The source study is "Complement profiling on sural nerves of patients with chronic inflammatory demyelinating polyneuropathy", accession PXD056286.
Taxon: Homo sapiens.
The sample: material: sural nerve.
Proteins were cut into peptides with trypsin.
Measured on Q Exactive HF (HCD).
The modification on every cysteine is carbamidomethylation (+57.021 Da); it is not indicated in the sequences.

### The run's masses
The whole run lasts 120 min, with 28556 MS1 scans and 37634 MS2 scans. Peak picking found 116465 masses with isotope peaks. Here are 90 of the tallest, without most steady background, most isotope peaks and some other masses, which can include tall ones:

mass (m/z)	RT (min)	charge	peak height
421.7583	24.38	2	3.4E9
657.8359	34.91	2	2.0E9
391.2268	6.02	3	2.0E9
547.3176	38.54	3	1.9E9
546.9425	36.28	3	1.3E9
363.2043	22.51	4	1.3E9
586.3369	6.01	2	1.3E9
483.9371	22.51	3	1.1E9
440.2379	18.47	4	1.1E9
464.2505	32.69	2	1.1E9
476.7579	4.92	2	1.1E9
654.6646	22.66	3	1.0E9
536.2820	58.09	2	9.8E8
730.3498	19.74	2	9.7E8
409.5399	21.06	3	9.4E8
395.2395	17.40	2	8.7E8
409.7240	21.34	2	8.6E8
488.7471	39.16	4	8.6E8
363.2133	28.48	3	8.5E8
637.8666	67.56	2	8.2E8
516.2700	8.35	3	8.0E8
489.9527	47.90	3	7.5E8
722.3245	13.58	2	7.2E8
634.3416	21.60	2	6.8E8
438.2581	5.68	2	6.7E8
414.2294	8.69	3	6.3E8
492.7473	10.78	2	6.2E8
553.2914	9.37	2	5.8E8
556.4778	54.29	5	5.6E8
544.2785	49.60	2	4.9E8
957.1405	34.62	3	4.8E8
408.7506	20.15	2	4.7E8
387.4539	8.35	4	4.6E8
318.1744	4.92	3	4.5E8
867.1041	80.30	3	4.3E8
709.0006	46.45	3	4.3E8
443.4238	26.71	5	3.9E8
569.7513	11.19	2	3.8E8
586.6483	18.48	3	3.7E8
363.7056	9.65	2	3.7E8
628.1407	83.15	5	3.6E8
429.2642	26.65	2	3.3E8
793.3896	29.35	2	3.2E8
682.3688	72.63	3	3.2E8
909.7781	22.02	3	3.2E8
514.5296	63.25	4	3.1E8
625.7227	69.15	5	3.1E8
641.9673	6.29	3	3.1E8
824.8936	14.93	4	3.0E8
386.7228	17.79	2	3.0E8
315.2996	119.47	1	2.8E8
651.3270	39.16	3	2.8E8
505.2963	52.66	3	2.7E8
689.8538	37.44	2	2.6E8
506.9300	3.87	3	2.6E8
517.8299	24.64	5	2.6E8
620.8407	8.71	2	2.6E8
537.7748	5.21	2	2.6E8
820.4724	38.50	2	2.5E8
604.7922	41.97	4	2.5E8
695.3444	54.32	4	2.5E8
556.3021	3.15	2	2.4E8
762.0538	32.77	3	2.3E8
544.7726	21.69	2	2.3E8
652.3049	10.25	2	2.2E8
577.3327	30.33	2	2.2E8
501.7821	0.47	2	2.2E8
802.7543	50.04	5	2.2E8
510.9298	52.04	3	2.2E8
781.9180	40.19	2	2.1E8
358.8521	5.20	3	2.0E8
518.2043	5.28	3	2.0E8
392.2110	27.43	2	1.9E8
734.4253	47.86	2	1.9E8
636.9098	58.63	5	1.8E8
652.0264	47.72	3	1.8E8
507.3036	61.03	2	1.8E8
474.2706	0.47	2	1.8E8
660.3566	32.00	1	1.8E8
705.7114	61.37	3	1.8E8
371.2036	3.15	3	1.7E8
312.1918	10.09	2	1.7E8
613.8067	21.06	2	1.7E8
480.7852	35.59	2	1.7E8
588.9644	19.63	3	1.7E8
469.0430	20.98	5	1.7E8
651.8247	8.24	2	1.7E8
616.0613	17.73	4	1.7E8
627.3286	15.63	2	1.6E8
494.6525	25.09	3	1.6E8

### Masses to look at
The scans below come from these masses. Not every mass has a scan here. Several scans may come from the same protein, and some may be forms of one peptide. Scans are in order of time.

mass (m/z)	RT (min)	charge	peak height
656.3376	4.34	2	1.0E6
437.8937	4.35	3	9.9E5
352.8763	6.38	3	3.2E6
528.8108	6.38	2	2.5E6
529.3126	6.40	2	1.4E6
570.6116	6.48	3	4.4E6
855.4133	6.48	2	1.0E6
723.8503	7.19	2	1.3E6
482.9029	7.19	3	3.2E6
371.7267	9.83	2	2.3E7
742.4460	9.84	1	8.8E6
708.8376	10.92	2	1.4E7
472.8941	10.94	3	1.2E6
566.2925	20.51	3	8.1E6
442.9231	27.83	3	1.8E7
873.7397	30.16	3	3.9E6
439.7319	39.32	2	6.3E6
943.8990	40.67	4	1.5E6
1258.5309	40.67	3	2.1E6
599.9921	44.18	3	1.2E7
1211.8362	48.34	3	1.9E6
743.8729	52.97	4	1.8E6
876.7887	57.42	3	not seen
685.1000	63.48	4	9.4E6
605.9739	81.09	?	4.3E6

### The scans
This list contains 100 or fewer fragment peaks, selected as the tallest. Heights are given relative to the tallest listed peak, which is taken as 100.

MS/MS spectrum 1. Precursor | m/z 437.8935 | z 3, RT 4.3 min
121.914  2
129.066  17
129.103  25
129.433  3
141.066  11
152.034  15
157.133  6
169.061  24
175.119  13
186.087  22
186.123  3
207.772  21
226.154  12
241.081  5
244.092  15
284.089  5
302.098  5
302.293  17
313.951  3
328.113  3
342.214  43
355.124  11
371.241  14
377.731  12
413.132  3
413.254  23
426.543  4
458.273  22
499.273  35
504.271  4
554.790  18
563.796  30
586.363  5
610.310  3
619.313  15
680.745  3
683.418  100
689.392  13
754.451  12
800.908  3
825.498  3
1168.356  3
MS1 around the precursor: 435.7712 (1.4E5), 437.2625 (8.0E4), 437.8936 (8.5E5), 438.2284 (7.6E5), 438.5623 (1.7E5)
Sequence: GQEGDAAPKSPVR
Conf.: confident
Source protein: Periaxin (PRX, Q9BXM0)
Explained peaks:
ion	m/z
y6	683.418
y6(2+)	342.214
y10(2+)	499.273
y11(2+)	563.796
b2-NH3	169.061
y8(2+)	413.254
b2	186.087
y4	458.273
y11-H2O(2+)	554.790
y12-NH3(2+)	619.313
internal GDA	244.092
y3	371.241
y1	175.119
internal PK	226.154
y7	754.451
y7(2+)	377.731
b4-NH3	355.124
internal EGD-H2O	284.089
y5	586.363
internal EGD	302.098
y8	825.498
y3(2+)	186.123

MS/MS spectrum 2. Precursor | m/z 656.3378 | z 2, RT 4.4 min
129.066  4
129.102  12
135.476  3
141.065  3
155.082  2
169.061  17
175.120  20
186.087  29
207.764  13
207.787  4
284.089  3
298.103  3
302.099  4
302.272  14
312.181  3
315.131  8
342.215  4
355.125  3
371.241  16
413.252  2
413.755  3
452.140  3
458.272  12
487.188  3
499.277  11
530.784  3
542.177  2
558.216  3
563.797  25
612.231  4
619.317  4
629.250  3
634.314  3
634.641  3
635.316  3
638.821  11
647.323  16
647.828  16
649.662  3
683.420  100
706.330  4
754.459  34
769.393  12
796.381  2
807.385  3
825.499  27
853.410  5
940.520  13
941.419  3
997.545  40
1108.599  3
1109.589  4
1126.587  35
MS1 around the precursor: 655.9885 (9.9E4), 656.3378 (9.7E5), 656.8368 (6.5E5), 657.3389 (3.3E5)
The same neutral mass as scan 1, in a different charge state and at about the same time. The peaks in common include that scan's y4, y6, y6(2+), y7, y8, y8(2+), y10(2+) and y11(2+).
Sequence: GQEGDAAPKSPVR
Conf.: confident
Source protein: Periaxin (PRX, Q9BXM0)
Explained peaks:
ion	m/z
y6	683.420
y10	997.545
y11	1126.587
y7	754.459
b2	186.087
y8	825.499
y11(2+)	563.797
y1	175.120
b2-NH3	169.061
y3	371.241
precursor-NH3(2+)	647.828
y9	940.520
y4	458.272
y10(2+)	499.277
b3	315.131
internal EGD	302.099
y12-NH3(2+)	619.317
b7-NH3	612.231
y6(2+)	342.215
b4-NH3	355.125
b7	629.250
b3-NH3	298.103
b6	558.216
internal EGD-H2O	284.089
y8(2+)	413.252

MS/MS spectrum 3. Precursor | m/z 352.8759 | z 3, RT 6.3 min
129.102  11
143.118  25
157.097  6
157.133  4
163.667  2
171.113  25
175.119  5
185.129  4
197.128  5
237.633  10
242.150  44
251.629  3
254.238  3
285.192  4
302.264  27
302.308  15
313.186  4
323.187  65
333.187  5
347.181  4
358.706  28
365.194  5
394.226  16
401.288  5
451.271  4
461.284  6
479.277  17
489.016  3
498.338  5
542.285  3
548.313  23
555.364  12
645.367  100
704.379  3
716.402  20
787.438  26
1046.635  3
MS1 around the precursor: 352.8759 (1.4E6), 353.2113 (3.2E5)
Sequence: VGLAAPSKASR
Conf.: confident
Source protein: Periaxin (PRX, Q9BXM0)
Explained peaks:
ion	m/z
y6	645.367
y6(2+)	323.187
internal GLA	242.150
y7(2+)	358.706
y8	787.438
internal GL-CO	143.118
internal GL	171.113
y5	548.313
y7	716.402
y10(2+)	479.277
y8(2+)	394.226
a2	129.102
y4	461.284
b2	157.097
y3	333.187
y1	175.119
internal LA	185.129
internal LA-CO	157.133
internal PSK	313.186
Probable co-eluting peptide: HQVHGPLLR/3 at m/z 352.87, with b3 365.194, y3 401.288, y4 498.338, y5 555.364

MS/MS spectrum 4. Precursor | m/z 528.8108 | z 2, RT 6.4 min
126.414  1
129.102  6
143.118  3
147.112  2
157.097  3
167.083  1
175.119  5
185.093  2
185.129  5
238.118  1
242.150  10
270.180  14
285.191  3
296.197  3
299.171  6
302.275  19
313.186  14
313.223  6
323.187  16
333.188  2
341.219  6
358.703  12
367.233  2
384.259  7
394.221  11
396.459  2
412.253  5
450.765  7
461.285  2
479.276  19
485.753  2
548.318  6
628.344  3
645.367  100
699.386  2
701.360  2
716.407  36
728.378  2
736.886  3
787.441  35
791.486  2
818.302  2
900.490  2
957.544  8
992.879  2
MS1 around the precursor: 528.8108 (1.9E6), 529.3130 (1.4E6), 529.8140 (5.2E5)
The same neutral mass as scan 3, in a different charge state and at about the same time. The peaks in common include scan 3's y5, y6, y6(2+), y7, y7(2+), y8, y8(2+) and y10(2+).
Sequence: VGLAAPSKASR
Conf.: confident
Source protein: Periaxin (PRX, Q9BXM0)
Explained peaks:
ion	m/z
y6	645.367
y7	716.407
y8	787.441
y10(2+)	479.276
y6(2+)	323.187
b3	270.180
internal PSK	313.186
y7(2+)	358.703
y8(2+)	394.221
internal GLA	242.150
y10	957.544
y9(2+)	450.765
a5	384.259
a2	129.102
b4	341.219
a4	313.223
y5	548.318
y1	175.119
internal LA	185.129
b5	412.253
b2	157.097
y6-NH3	628.344
y3	333.188
y7-NH3	699.386
y4	461.285
internal PS	185.093
internal PS-H2O	167.083

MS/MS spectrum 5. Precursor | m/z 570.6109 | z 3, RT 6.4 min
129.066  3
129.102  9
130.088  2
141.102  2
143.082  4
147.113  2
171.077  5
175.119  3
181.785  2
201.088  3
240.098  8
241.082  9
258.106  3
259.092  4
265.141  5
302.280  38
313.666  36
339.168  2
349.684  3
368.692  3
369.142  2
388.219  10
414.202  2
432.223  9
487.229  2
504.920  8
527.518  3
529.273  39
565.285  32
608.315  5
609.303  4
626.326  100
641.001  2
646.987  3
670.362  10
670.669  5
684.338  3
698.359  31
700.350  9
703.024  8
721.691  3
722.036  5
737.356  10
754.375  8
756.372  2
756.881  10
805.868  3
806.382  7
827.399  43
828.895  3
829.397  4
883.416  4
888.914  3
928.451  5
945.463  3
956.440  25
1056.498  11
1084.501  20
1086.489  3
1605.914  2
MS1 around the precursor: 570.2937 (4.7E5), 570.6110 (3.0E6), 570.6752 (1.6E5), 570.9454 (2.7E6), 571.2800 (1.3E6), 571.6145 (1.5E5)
Sequence: ARVGGEGAEEQPPGAER
Conf.: probable
Source protein: Periaxin (PRX, Q9BXM0)
Explained peaks:
ion	m/z
y6	626.326
b9	827.399
y5	529.273
y6(2+)	313.666
b8	698.359
b10	956.440
b11	1084.501
a8	670.362
y7-NH3	737.356
internal EE-H2O	241.082
y4	432.223
y7	754.375
internal EQ-H2O	240.098
y6-H2O	608.315
y5(2+)	265.141
a10	928.451
b7-H2O	609.303
internal EE	259.092
y8	883.416
internal EQ	258.106
y7-H2O(2+)	368.692
b8(2+)	349.684
internal GA	129.066
y1	175.119
internal AE	201.088
b9(2+)	414.202

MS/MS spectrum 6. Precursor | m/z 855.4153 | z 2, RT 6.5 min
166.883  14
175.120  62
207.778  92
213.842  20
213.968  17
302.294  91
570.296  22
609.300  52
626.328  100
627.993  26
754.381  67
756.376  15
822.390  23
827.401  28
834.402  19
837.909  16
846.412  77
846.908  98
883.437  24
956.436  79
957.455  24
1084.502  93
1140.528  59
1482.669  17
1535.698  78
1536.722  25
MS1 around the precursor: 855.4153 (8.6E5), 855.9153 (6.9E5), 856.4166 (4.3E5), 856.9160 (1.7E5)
Same neutral mass as scan 5, in a different charge state and at about the same time. The peaks in common include that scan's b9, b10, b11, y1, y6, y7 and y8.
Sequence: ARVGGEGAEEQPPGAER
Conf.: probable
Source protein: Periaxin (PRX, Q9BXM0)
Explained peaks:
ion	m/z
y6	626.328
precursor-NH3(2+)	846.908
b11	1084.502
b10	956.436
b16	1535.698
precursor-H2O(2+)	846.412
y7	754.381
y1	175.120
y11	1140.528
b7-H2O	609.300
b9	827.401
y8	883.437
b6	570.296
y15	1482.669

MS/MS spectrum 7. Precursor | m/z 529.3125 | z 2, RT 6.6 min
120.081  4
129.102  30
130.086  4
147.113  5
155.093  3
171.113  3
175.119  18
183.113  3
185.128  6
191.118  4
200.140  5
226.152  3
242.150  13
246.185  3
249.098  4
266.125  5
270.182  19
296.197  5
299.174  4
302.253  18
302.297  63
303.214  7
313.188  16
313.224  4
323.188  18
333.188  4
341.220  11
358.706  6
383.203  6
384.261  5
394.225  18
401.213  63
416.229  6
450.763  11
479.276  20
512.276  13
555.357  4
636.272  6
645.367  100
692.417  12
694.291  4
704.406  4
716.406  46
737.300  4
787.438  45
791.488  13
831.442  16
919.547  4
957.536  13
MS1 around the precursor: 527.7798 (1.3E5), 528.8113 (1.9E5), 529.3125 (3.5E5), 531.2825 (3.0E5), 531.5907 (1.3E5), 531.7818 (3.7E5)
Sequence: VGLAAPSKASR via the M+1 peak
Conf.: confident
Source protein: Periaxin (PRX, Q9BXM0)
Explained peaks:
ion	m/z
y6	645.367
y7	716.406
y8	787.438
a2	129.102
y10(2+)	479.276
b3	270.182
y1	175.119
y8(2+)	394.225
y6(2+)	323.188
internal PSK	313.188
internal GLA	242.150
y9(2+)	450.763
b4	341.220
y7(2+)	358.706
internal LA	185.128
internal KA	200.140
a4	313.224
y3	333.188
internal GL	171.113

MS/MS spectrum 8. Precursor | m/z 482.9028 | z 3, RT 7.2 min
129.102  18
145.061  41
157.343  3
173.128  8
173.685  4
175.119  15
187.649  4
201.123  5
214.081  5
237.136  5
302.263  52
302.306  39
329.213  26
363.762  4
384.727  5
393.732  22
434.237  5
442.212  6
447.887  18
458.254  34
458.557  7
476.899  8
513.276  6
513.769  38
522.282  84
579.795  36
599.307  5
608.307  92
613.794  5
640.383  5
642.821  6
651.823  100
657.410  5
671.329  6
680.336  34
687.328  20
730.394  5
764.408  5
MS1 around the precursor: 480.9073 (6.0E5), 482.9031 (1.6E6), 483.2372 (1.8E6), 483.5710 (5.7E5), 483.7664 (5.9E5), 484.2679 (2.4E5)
Sequence: SGSGDQEEGGLRVR
Conf.: confident
Source protein: Periaxin (PRX, Q9BXM0)
Explained peaks:
ion	m/z
y12(2+)	651.823
y11(2+)	608.307
y9(2+)	522.282
b2	145.061
y9-NH3(2+)	513.769
y10(2+)	579.795
y8(2+)	458.254
y13(2+)	680.336
y6(2+)	329.213
y7(2+)	393.732
y1	175.119
precursor-H2O(3+)	476.899
y9-H2O(2+)	513.276
y13-H2O(2+)	671.329
y12-H2O(2+)	642.821
y7-H2O(2+)	384.727
y6-NH3	640.383
b3-H2O	214.081
y11-H2O(2+)	599.307
y6	657.410

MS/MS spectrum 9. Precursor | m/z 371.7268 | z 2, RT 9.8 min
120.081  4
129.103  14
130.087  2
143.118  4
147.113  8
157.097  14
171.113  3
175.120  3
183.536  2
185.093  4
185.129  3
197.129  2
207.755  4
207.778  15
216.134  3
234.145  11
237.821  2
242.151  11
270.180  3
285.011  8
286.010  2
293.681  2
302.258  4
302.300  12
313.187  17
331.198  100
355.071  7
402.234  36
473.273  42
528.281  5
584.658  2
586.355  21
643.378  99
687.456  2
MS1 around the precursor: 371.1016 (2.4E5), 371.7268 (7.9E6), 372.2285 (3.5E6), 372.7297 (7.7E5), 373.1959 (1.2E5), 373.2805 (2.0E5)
Relative to scan 3, the neutral mass is about 314.17 Da lighter. Shared peaks include scan 3's b2. Shifted by that mass: that scan's y4 to 147.113 (y1 here), y5 to 234.145 (y2 here), y6 to 331.198 (y3 here), y7 to 402.234 (y4 here), y8 to 473.273 (y5 here).
Sequence: VGLAAPSK
Conf.: confident
Source protein: Periaxin (PRX, Q9BXM0)
Explained peaks:
ion	m/z
y3	331.198
y7	643.378
y5	473.273
y4	402.234
y6	586.355
y3-H2O	313.187
b2	157.097
a2	129.103
internal GLA	242.151
y2	234.145
y1	147.113
internal GL-CO	143.118
internal PS	185.093
internal GL	171.113
b3	270.180
y2-H2O	216.134
internal LA	185.129
y1-NH3	130.087
y6(2+)	293.681

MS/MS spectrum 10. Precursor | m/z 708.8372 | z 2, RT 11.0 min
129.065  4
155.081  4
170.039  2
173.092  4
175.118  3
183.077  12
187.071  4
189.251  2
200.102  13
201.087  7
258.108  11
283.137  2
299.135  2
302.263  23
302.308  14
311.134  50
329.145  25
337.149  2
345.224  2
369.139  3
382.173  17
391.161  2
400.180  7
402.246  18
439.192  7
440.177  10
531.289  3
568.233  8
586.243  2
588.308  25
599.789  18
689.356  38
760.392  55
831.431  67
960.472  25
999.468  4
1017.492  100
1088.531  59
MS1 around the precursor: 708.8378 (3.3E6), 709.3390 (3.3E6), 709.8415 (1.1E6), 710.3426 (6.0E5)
Sequence: EAQAGEAATGEGGLR
Conf.: confident
Source protein: Periaxin (PRX, Q9BXM0)
Explained peaks:
ion	m/z
y11	1017.492
y9	831.431
y12	1088.531
y8	760.392
b3-H2O	311.134
y7	689.356
b3	329.145
y6	588.308
y10	960.472
y4	402.246
y13-H2O(2+)	599.789
b4-H2O	382.173
internal AQ	200.102
b2-H2O	183.077
internal AGE	258.108
b5-NH3	440.177
b6-H2O	568.233
b4	400.180
b5-H2O	439.192
b2	201.087
internal GE	187.071
a2	173.092
internal AG	129.065
y5	531.289
y1	175.118
b6	586.243
y3	345.224

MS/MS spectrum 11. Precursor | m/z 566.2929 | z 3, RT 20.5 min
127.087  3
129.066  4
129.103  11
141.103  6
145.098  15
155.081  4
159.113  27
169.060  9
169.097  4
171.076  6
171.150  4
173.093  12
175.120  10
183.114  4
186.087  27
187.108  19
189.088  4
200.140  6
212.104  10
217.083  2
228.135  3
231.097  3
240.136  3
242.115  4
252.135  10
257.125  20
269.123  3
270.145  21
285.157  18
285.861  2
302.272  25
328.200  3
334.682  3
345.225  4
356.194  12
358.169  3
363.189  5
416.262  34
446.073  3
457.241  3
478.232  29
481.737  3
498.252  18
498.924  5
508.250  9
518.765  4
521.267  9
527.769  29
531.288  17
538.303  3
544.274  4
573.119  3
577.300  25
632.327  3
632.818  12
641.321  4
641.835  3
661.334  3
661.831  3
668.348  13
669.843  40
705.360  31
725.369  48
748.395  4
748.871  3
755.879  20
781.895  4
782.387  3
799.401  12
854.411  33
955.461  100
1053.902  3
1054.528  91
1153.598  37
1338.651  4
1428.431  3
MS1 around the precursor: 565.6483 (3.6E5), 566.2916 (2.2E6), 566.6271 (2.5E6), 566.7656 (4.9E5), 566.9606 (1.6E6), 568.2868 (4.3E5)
Sequence: VSTAGQVVTEGHDAGLR
Conf.: confident
Source protein: Periaxin (PRX, Q9BXM0)
Explained peaks:
ion	m/z
y9	955.461
y10	1054.528
y7	725.369
y13(2+)	669.843
y11	1153.598
y4	416.262
y8	854.411
y14(2+)	705.360
y10(2+)	527.769
y9(2+)	478.232
internal GQ	186.087
a2	159.113
y11(2+)	577.300
b3-H2O	270.145
y15(2+)	755.879
internal AGQ	257.125
b2	187.108
internal GQV	285.157
y5	531.288
internal TA-CO	145.098
y6	668.348
y12-NH3(2+)	632.818
internal TA	173.093
internal AGQV	356.194
y16(2+)	799.401
y1	175.120
internal ST-H2O	171.076
internal QV-CO	200.140
y7(2+)	363.189
internal ST	189.088
internal TA-H2O	155.081
b2-H2O	169.097
b6	544.274
y10-H2O(2+)	518.765
internal AG	129.066
y3	345.225
y6(2+)	334.682
internal QV	228.135
y12-H2O(2+)	632.327
y13-NH3(2+) isotope	661.831
internal TAGQ	358.169
y13-NH3(2+)	661.334
y3-NH3	328.200
internal TE	231.097

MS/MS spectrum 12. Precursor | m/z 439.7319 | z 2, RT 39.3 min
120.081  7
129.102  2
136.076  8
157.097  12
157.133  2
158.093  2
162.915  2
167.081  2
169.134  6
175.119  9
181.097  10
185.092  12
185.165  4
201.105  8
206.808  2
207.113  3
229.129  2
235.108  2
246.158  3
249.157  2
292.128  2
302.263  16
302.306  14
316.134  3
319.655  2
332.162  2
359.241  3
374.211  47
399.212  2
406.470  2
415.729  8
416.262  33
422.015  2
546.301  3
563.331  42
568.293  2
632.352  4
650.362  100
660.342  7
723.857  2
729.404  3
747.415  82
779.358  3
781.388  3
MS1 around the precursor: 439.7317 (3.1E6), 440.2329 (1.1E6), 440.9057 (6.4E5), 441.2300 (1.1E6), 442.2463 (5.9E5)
Sequence: MPSFGLAR
Conf.: confident
Source protein: Periaxin (PRX, Q9BXM0)
Explained peaks:
ion	m/z
y6	650.362
y7	747.415
y7(2+)	374.211
y5	563.331
y4	416.262
internal PS-CO	157.097
internal PS	185.092
y1	175.119
a2	201.105
F immonium	120.081
y6-H2O	632.352
internal SF-CO	207.113
y7-H2O	729.404
y5-NH3	546.301
y3	359.241
b3	316.134
y2	246.158
internal PS-H2O	167.081
y1-NH3	158.093
y2-NH3	229.129
internal PSF	332.162
internal SFG	292.128
internal SF	235.108

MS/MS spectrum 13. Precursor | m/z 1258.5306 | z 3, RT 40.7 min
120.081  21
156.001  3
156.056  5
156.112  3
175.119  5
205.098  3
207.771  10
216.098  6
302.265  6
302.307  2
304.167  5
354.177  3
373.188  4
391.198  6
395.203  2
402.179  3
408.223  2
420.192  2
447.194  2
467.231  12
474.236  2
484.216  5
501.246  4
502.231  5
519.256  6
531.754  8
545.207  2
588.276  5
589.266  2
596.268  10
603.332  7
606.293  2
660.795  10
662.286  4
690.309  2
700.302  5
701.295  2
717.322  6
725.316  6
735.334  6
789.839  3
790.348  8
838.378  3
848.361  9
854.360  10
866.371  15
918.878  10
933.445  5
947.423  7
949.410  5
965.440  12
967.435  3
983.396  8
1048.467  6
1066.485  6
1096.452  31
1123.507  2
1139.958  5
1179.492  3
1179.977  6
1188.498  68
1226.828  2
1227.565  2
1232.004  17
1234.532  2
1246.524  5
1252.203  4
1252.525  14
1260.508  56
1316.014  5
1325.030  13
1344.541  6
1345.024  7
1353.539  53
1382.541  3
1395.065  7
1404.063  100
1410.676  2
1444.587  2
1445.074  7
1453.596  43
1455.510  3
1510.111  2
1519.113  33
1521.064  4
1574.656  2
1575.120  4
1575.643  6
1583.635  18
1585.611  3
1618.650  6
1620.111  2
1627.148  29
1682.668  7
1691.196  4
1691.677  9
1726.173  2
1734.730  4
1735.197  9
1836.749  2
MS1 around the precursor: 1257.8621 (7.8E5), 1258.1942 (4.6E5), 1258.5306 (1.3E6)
Sequence: VGFSQSEMVTGEGSPSPEEEEEEEEEGSGEGASGRR via the M+2 peak
Conf.: confident
Source protein: Periaxin (PRX, Q9BXM0)
Explained peaks:
ion	m/z
y27(2+)	1404.063
y22(2+)	1188.498
y24(2+)	1260.508
y26(2+)	1353.539
y28(2+)	1453.596
y29(2+)	1519.113
y20(2+)	1096.452
y31(2+)	1627.148
F immonium	120.081
y30(2+)	1583.635
y23(2+)	1232.004
b8	866.371
y25(2+)	1325.030
b9	965.440
y10(2+)	467.231
y13(2+)	660.795
y12(2+)	596.268
y16(2+)	854.360
y17(2+)	918.878
b8-H2O	848.361
y11(2+)	531.754
y18(2+)	983.396
y15(2+) isotope	790.348
y6	603.332
y27-H2O(2+)	1395.065
b9-H2O	947.423
y32-NH3(2+)	1682.668
y26-NH3(2+)	1345.024
y28-NH3(2+)	1445.074
b10-H2O	1048.467
b7	735.334
b5	519.256
b4	391.198
b10	1066.485
b7-H2O	717.322
y14(2+)	725.316
internal SQ	216.098
y31-NH3(2+)	1618.650
y22-NH3(2+)	1179.977
y26-H2O(2+)	1344.541
b5-NH3	502.231
y25-H2O(2+)	1316.014
y21(2+)	1139.958
y1	175.119
b6-H2O	588.276
b3	304.167
y10	933.445
y30-NH3(2+)	1575.120
b5-H2O	501.246
b4-H2O	373.188
precursor-NH3(3+)	1252.203
y32(2+)	1691.196
y33(2+)	1734.730
internal GF	205.098
y15(2+)	789.839
a8	838.378
y22-H2O(2+)	1179.492
y29-H2O(2+)	1510.111
b6	606.293
internal SEMV	447.194
y30-H2O(2+)	1574.656
b11	1123.507
b12-H2O	1234.532
y17	1836.749
y8(2+)	395.203
b6-NH3	589.266
y28-H2O(2+)	1444.587
y33-NH3(2+)	1726.173

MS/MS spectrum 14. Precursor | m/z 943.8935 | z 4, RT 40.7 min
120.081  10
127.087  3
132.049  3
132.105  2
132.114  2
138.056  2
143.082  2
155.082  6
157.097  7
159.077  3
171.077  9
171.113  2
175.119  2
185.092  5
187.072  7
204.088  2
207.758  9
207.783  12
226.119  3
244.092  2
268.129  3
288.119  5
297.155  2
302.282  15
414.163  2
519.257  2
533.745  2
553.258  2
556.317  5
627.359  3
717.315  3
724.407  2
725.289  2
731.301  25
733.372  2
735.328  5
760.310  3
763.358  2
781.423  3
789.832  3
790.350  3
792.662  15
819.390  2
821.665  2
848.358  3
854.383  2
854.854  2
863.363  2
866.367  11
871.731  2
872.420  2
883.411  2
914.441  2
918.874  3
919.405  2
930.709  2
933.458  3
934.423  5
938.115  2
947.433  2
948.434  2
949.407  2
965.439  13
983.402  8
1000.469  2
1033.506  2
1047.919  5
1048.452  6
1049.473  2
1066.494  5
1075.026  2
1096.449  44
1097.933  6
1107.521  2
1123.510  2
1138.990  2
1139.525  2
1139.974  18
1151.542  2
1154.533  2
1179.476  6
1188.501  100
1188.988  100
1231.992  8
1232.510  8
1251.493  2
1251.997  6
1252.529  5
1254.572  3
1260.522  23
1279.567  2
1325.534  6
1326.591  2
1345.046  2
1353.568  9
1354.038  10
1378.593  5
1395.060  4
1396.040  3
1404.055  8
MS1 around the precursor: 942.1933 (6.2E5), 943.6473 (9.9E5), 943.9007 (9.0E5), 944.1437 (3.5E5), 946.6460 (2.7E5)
Sequence: VGFSQSEMVTGEGSPSPEEEEEEEEEGSGEGASGRR via the M+1 peak
Conf.: probable
Source protein: Periaxin (PRX, Q9BXM0)
Explained peaks:
ion	m/z
y22(2+)	1188.501
y20(2+)	1096.449
y20(3+)	731.301
y24(2+)	1260.522
y21(2+)	1139.974
y22(3+)	792.662
b9	965.439
b8	866.367
F immonium	120.081
y26(2+)	1353.568
y18(2+)	983.402
y23(2+)	1231.992
y27(2+)	1404.055
internal GE	187.072
b2	157.097
y22-H2O(2+)	1179.476
y24-NH3(2+)	1251.997
b12	1252.529
internal SP	185.092
b7	735.328
b10	1066.494
internal TGE	288.119
y19(2+)	1047.919
b14-H2O	1378.593
y27-H2O(2+)	1395.060
b7-H2O	717.315
y10	933.458
y17(2+)	918.874
internal TG	159.077
y21(3+)	760.310
y15(2+)	789.832
b8-H2O	848.358
b9-H2O isotope	948.434
y24-H2O(2+)	1251.493
b5	519.257
b9-H2O	947.433
y26-NH3(2+)	1345.046
b10-NH3	1049.473
b11	1123.510
internal GEG	244.092
y23(3+)	821.665
y1	175.119

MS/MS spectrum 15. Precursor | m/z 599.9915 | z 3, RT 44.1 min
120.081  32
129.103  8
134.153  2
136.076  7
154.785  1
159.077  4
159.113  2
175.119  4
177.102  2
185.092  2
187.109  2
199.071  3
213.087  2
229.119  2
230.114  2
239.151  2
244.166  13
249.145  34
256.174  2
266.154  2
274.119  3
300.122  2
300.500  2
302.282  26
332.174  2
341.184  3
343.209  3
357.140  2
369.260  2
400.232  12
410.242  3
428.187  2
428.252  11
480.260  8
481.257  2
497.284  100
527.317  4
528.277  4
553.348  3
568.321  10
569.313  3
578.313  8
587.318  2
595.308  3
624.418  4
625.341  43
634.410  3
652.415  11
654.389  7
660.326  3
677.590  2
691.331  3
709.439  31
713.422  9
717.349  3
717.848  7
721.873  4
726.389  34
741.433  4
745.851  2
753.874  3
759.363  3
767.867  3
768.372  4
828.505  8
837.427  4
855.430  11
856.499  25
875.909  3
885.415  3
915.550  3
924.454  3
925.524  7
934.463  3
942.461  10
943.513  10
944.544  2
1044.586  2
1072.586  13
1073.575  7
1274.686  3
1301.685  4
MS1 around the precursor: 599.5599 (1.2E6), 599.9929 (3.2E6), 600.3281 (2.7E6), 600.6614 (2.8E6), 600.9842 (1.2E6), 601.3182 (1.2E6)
Sequence: VRLPSVGFSETGAPGPAR
Conf.: confident
Source protein: Periaxin (PRX, Q9BXM0)
Explained peaks:
ion	m/z
y5	497.284
y7	625.341
y5(2+)	249.145
y8	726.389
b2-NH3(2+)	120.081
b7	709.439
b8	856.499
b10	1072.586
y4	400.232
y9	855.430
b6	652.415
y10	942.461
y6	568.321
a8	828.505
b11-H2O(2+)	578.313
y5-NH3	480.260
b9-H2O	925.524
b13	1301.685
internal TG	159.077
b10-NH3(2+)	528.277
a6	624.418
y9-H2O	837.427
y1	175.119
b5	553.348
y3	343.209
y10-H2O	924.454
b6-H2O	634.410
internal PSVG	341.184
a10	1044.586
b11(2+)	587.318
internal PS	185.092
b2-NH3	239.151
internal SV-CO	159.113
internal SV	187.109
b3	369.260
b2	256.174
internal TGA	230.114

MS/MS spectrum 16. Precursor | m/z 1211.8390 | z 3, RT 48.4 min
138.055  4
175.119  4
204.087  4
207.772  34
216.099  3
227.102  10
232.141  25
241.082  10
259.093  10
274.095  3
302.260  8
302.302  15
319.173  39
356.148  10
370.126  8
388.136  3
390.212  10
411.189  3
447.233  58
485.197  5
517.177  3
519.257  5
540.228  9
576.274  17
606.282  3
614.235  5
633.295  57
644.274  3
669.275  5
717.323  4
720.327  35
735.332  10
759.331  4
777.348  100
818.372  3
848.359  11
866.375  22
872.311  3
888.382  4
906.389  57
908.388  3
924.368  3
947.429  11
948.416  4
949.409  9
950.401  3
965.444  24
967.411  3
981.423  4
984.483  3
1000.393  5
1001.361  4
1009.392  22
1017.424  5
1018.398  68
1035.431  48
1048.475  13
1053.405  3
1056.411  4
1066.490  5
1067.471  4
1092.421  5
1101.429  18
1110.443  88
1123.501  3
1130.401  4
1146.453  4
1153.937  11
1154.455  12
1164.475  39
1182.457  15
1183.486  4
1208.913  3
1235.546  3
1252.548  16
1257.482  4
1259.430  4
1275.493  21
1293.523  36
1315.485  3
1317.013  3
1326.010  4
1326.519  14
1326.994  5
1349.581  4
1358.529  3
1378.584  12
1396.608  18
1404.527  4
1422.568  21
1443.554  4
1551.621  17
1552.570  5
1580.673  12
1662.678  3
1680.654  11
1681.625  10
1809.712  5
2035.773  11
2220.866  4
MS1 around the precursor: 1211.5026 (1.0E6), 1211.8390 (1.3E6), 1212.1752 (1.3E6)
Sequence: VGFSQSEMVTGEGSP[Oxidation]SPEEEEEEEEEGSGEGASGR via the M+2 peak
Conf.: probable
Source protein: Periaxin (PRX, Q9BXM0)
Explained peaks:
ion	m/z
y9	777.348
y19(2+)	1018.398
y5	447.233
y7	633.295
y10	906.389
y11	1035.431
y3	319.173
y12	1164.475
y13	1293.523
y8	720.327
y2	232.141
b9	965.444
b8	866.375
y19-H2O(2+)	1009.392
y13-H2O	1275.493
y14	1422.568
b14	1396.608
y15	1551.621
y6	576.274
b12	1252.548
b10-H2O	1048.475
b14-H2O	1378.584
y19	2035.773
b8-H2O	848.359
b9-H2O	947.429
y16	1680.654
internal EE	259.093
internal EE-H2O	241.082
internal PEE	356.148
b7	735.332
y4	390.212
internal PE	227.102
internal EEE-H2O	370.126
internal PEEEE	614.235
b10	1066.490
y11-H2O	1017.424
b5	519.257
y17	1809.712
y1	175.119
y9-H2O	759.331
b9-NH3	948.416
y10-H2O	888.382
y12-H2O	1146.453
b7-H2O	717.323
internal EEE	388.136
b12-NH3	1235.546
internal EEEE	517.177
b6	606.282
b11	1123.501
y20-NH3(2+)	1053.405
internal SQ	216.099

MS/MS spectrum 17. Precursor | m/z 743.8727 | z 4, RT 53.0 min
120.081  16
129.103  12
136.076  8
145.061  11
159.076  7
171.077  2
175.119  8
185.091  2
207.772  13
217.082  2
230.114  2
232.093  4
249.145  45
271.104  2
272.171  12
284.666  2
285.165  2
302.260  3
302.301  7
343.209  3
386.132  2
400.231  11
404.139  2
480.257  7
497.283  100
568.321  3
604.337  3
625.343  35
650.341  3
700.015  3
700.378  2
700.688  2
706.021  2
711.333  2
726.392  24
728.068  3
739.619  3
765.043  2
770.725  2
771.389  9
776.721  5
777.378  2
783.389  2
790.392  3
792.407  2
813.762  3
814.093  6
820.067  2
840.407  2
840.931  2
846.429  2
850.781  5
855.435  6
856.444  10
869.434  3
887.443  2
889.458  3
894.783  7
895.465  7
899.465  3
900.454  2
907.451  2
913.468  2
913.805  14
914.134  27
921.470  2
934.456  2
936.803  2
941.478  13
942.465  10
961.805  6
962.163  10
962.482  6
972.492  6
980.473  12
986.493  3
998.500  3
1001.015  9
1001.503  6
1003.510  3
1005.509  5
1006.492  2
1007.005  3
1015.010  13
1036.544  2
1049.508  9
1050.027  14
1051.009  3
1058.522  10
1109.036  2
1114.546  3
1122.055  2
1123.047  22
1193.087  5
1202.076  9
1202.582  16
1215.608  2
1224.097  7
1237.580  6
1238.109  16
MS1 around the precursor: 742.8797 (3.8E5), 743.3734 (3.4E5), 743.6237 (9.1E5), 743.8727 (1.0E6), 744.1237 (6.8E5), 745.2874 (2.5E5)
Sequence: SGSGDQEEGGLRVRLPSVGFSETGAPGPAR via the M+2 peak
Conf.: confident
Source protein: Periaxin (PRX, Q9BXM0)
Explained peaks:
ion	m/z
y5	497.283
y5(2+)	249.145
y7	625.343
y27(3+) isotope	914.134
y8	726.392
b22(2+)	1123.047
F immonium	120.081
b24(2+) isotope	1202.582
y27(3+)	913.805
b21-NH3(2+)	1050.027
b19(2+)	941.478
b20(2+)	1015.010
y4	400.231
b2	145.061
y25(3+)	856.444
b21(2+)	1058.522
y10	942.465
b21-H2O(2+)	1049.508
b24(2+)	1202.076
b15(2+)	771.389
y1	175.119
y26(3+)	894.783
y5-NH3	480.257
internal TG	159.076
y24(3+) isotope	814.093
y29(3+)	961.805
y9	855.435
b24-H2O(2+)	1193.087
b3	232.093
y6	568.321
y3	343.209
b22-NH3(2+)	1114.546
y24(3+)	813.762
internal SE	217.082
b20-NH3(2+)	1006.492
internal TGA	230.114
b21(3+)	706.021
y6(2+) isotope	285.165
b5-H2O	386.132
y6(2+)	284.666
internal PS	185.091
b4-H2O	271.104
b5	404.139

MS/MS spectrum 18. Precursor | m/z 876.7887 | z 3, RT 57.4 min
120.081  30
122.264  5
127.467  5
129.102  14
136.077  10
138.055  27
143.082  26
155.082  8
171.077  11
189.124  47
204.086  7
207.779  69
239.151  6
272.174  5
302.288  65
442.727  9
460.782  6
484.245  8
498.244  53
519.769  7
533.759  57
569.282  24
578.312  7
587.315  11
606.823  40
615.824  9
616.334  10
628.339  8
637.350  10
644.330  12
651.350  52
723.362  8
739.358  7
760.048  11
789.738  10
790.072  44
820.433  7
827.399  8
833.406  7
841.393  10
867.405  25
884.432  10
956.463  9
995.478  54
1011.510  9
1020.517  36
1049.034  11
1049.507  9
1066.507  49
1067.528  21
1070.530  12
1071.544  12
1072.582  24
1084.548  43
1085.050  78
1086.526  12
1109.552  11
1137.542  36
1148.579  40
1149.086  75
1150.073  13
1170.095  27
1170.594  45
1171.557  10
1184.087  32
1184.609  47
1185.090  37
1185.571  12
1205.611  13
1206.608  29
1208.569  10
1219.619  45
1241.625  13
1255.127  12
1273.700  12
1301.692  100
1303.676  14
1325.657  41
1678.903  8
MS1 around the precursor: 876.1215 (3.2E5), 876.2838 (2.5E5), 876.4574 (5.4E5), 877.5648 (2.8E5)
Sequence: VRLPSVGFSETGAPGPARMEGAQAAAV via the M+2 peak
Conf.: probable
Source protein: Periaxin (PRX, Q9BXM0)
Explained peaks:
ion	m/z
b13	1301.692
b22(2+) isotope	1085.050
b23(2+) isotope	1149.086
b13(2+)	651.350
y2	189.124
b25(2+)	1219.619
b22(2+)	1084.548
y14	1325.657
b23(2+)	1148.579
b12-H2O(2+)	606.823
b20(2+)	1020.517
b24(2+)	1184.087
F immonium	120.081
b10	1072.582
b26(2+)	1255.127
b21(2+)	1049.034
y7	587.315
b20-H2O(2+)	1011.510
b12(2+)	615.824
b11-H2O(2+)	578.312
y18-H2O(2+)	833.406
b2-NH3	239.151

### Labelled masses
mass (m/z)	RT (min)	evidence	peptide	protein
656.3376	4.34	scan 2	GQEGDAAPKSPVR	PRX
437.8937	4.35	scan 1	GQEGDAAPKSPVR	PRX
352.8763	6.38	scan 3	VGLAAPSKASR	PRX
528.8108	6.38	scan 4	VGLAAPSKASR	PRX
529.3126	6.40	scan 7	VGLAAPSKASR via the M+1 peak	PRX
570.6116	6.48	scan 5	ARVGGEGAEEQPPGAER	PRX
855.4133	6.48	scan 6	ARVGGEGAEEQPPGAER	PRX
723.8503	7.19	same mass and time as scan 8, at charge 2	SGSGDQEEGGLRVR	PRX
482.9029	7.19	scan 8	SGSGDQEEGGLRVR	PRX
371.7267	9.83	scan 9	VGLAAPSK	PRX
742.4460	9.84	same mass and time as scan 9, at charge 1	VGLAAPSK	PRX
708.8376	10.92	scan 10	EAQAGEAATGEGGLR	PRX
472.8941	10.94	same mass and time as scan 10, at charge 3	EAQAGEAATGEGGLR	PRX
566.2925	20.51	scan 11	VSTAGQVVTEGHDAGLR	PRX
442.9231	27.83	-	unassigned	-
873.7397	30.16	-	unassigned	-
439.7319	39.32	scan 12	MPSFGLAR	PRX
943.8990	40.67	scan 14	VGFSQSEMVTGEGSPSPEEEEEEEEEGSGEGASGRR via the M+1 peak	PRX
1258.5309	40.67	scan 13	VGFSQSEMVTGEGSPSPEEEEEEEEEGSGEGASGRR via the M+2 peak	PRX
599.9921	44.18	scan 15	VRLPSVGFSETGAPGPAR	PRX
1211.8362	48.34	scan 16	VGFSQSEMVTGEGSP[Oxidation]SPEEEEEEEEEGSGEGASGR via the M+2 peak	PRX
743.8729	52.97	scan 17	SGSGDQEEGGLRVRLPSVGFSETGAPGPAR via the M+2 peak	PRX
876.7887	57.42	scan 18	VRLPSVGFSETGAPGPARMEGAQAAAV via the M+2 peak	PRX
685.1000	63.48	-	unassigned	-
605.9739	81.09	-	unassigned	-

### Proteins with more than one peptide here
- Scans 1, 2, 3, 4, 5, 6, 7, 8, 9, 10, 11, 12, 13, 14, 15, 16, 17 and 18: 13 peptides of Periaxin (PRX, Q9BXM0). These scans cover residues 1063-1070, 1128-1144, 1230-1244, 1254-1270, 1336-1371, 1381-1404 and 1423-1461 of its 1461 residues.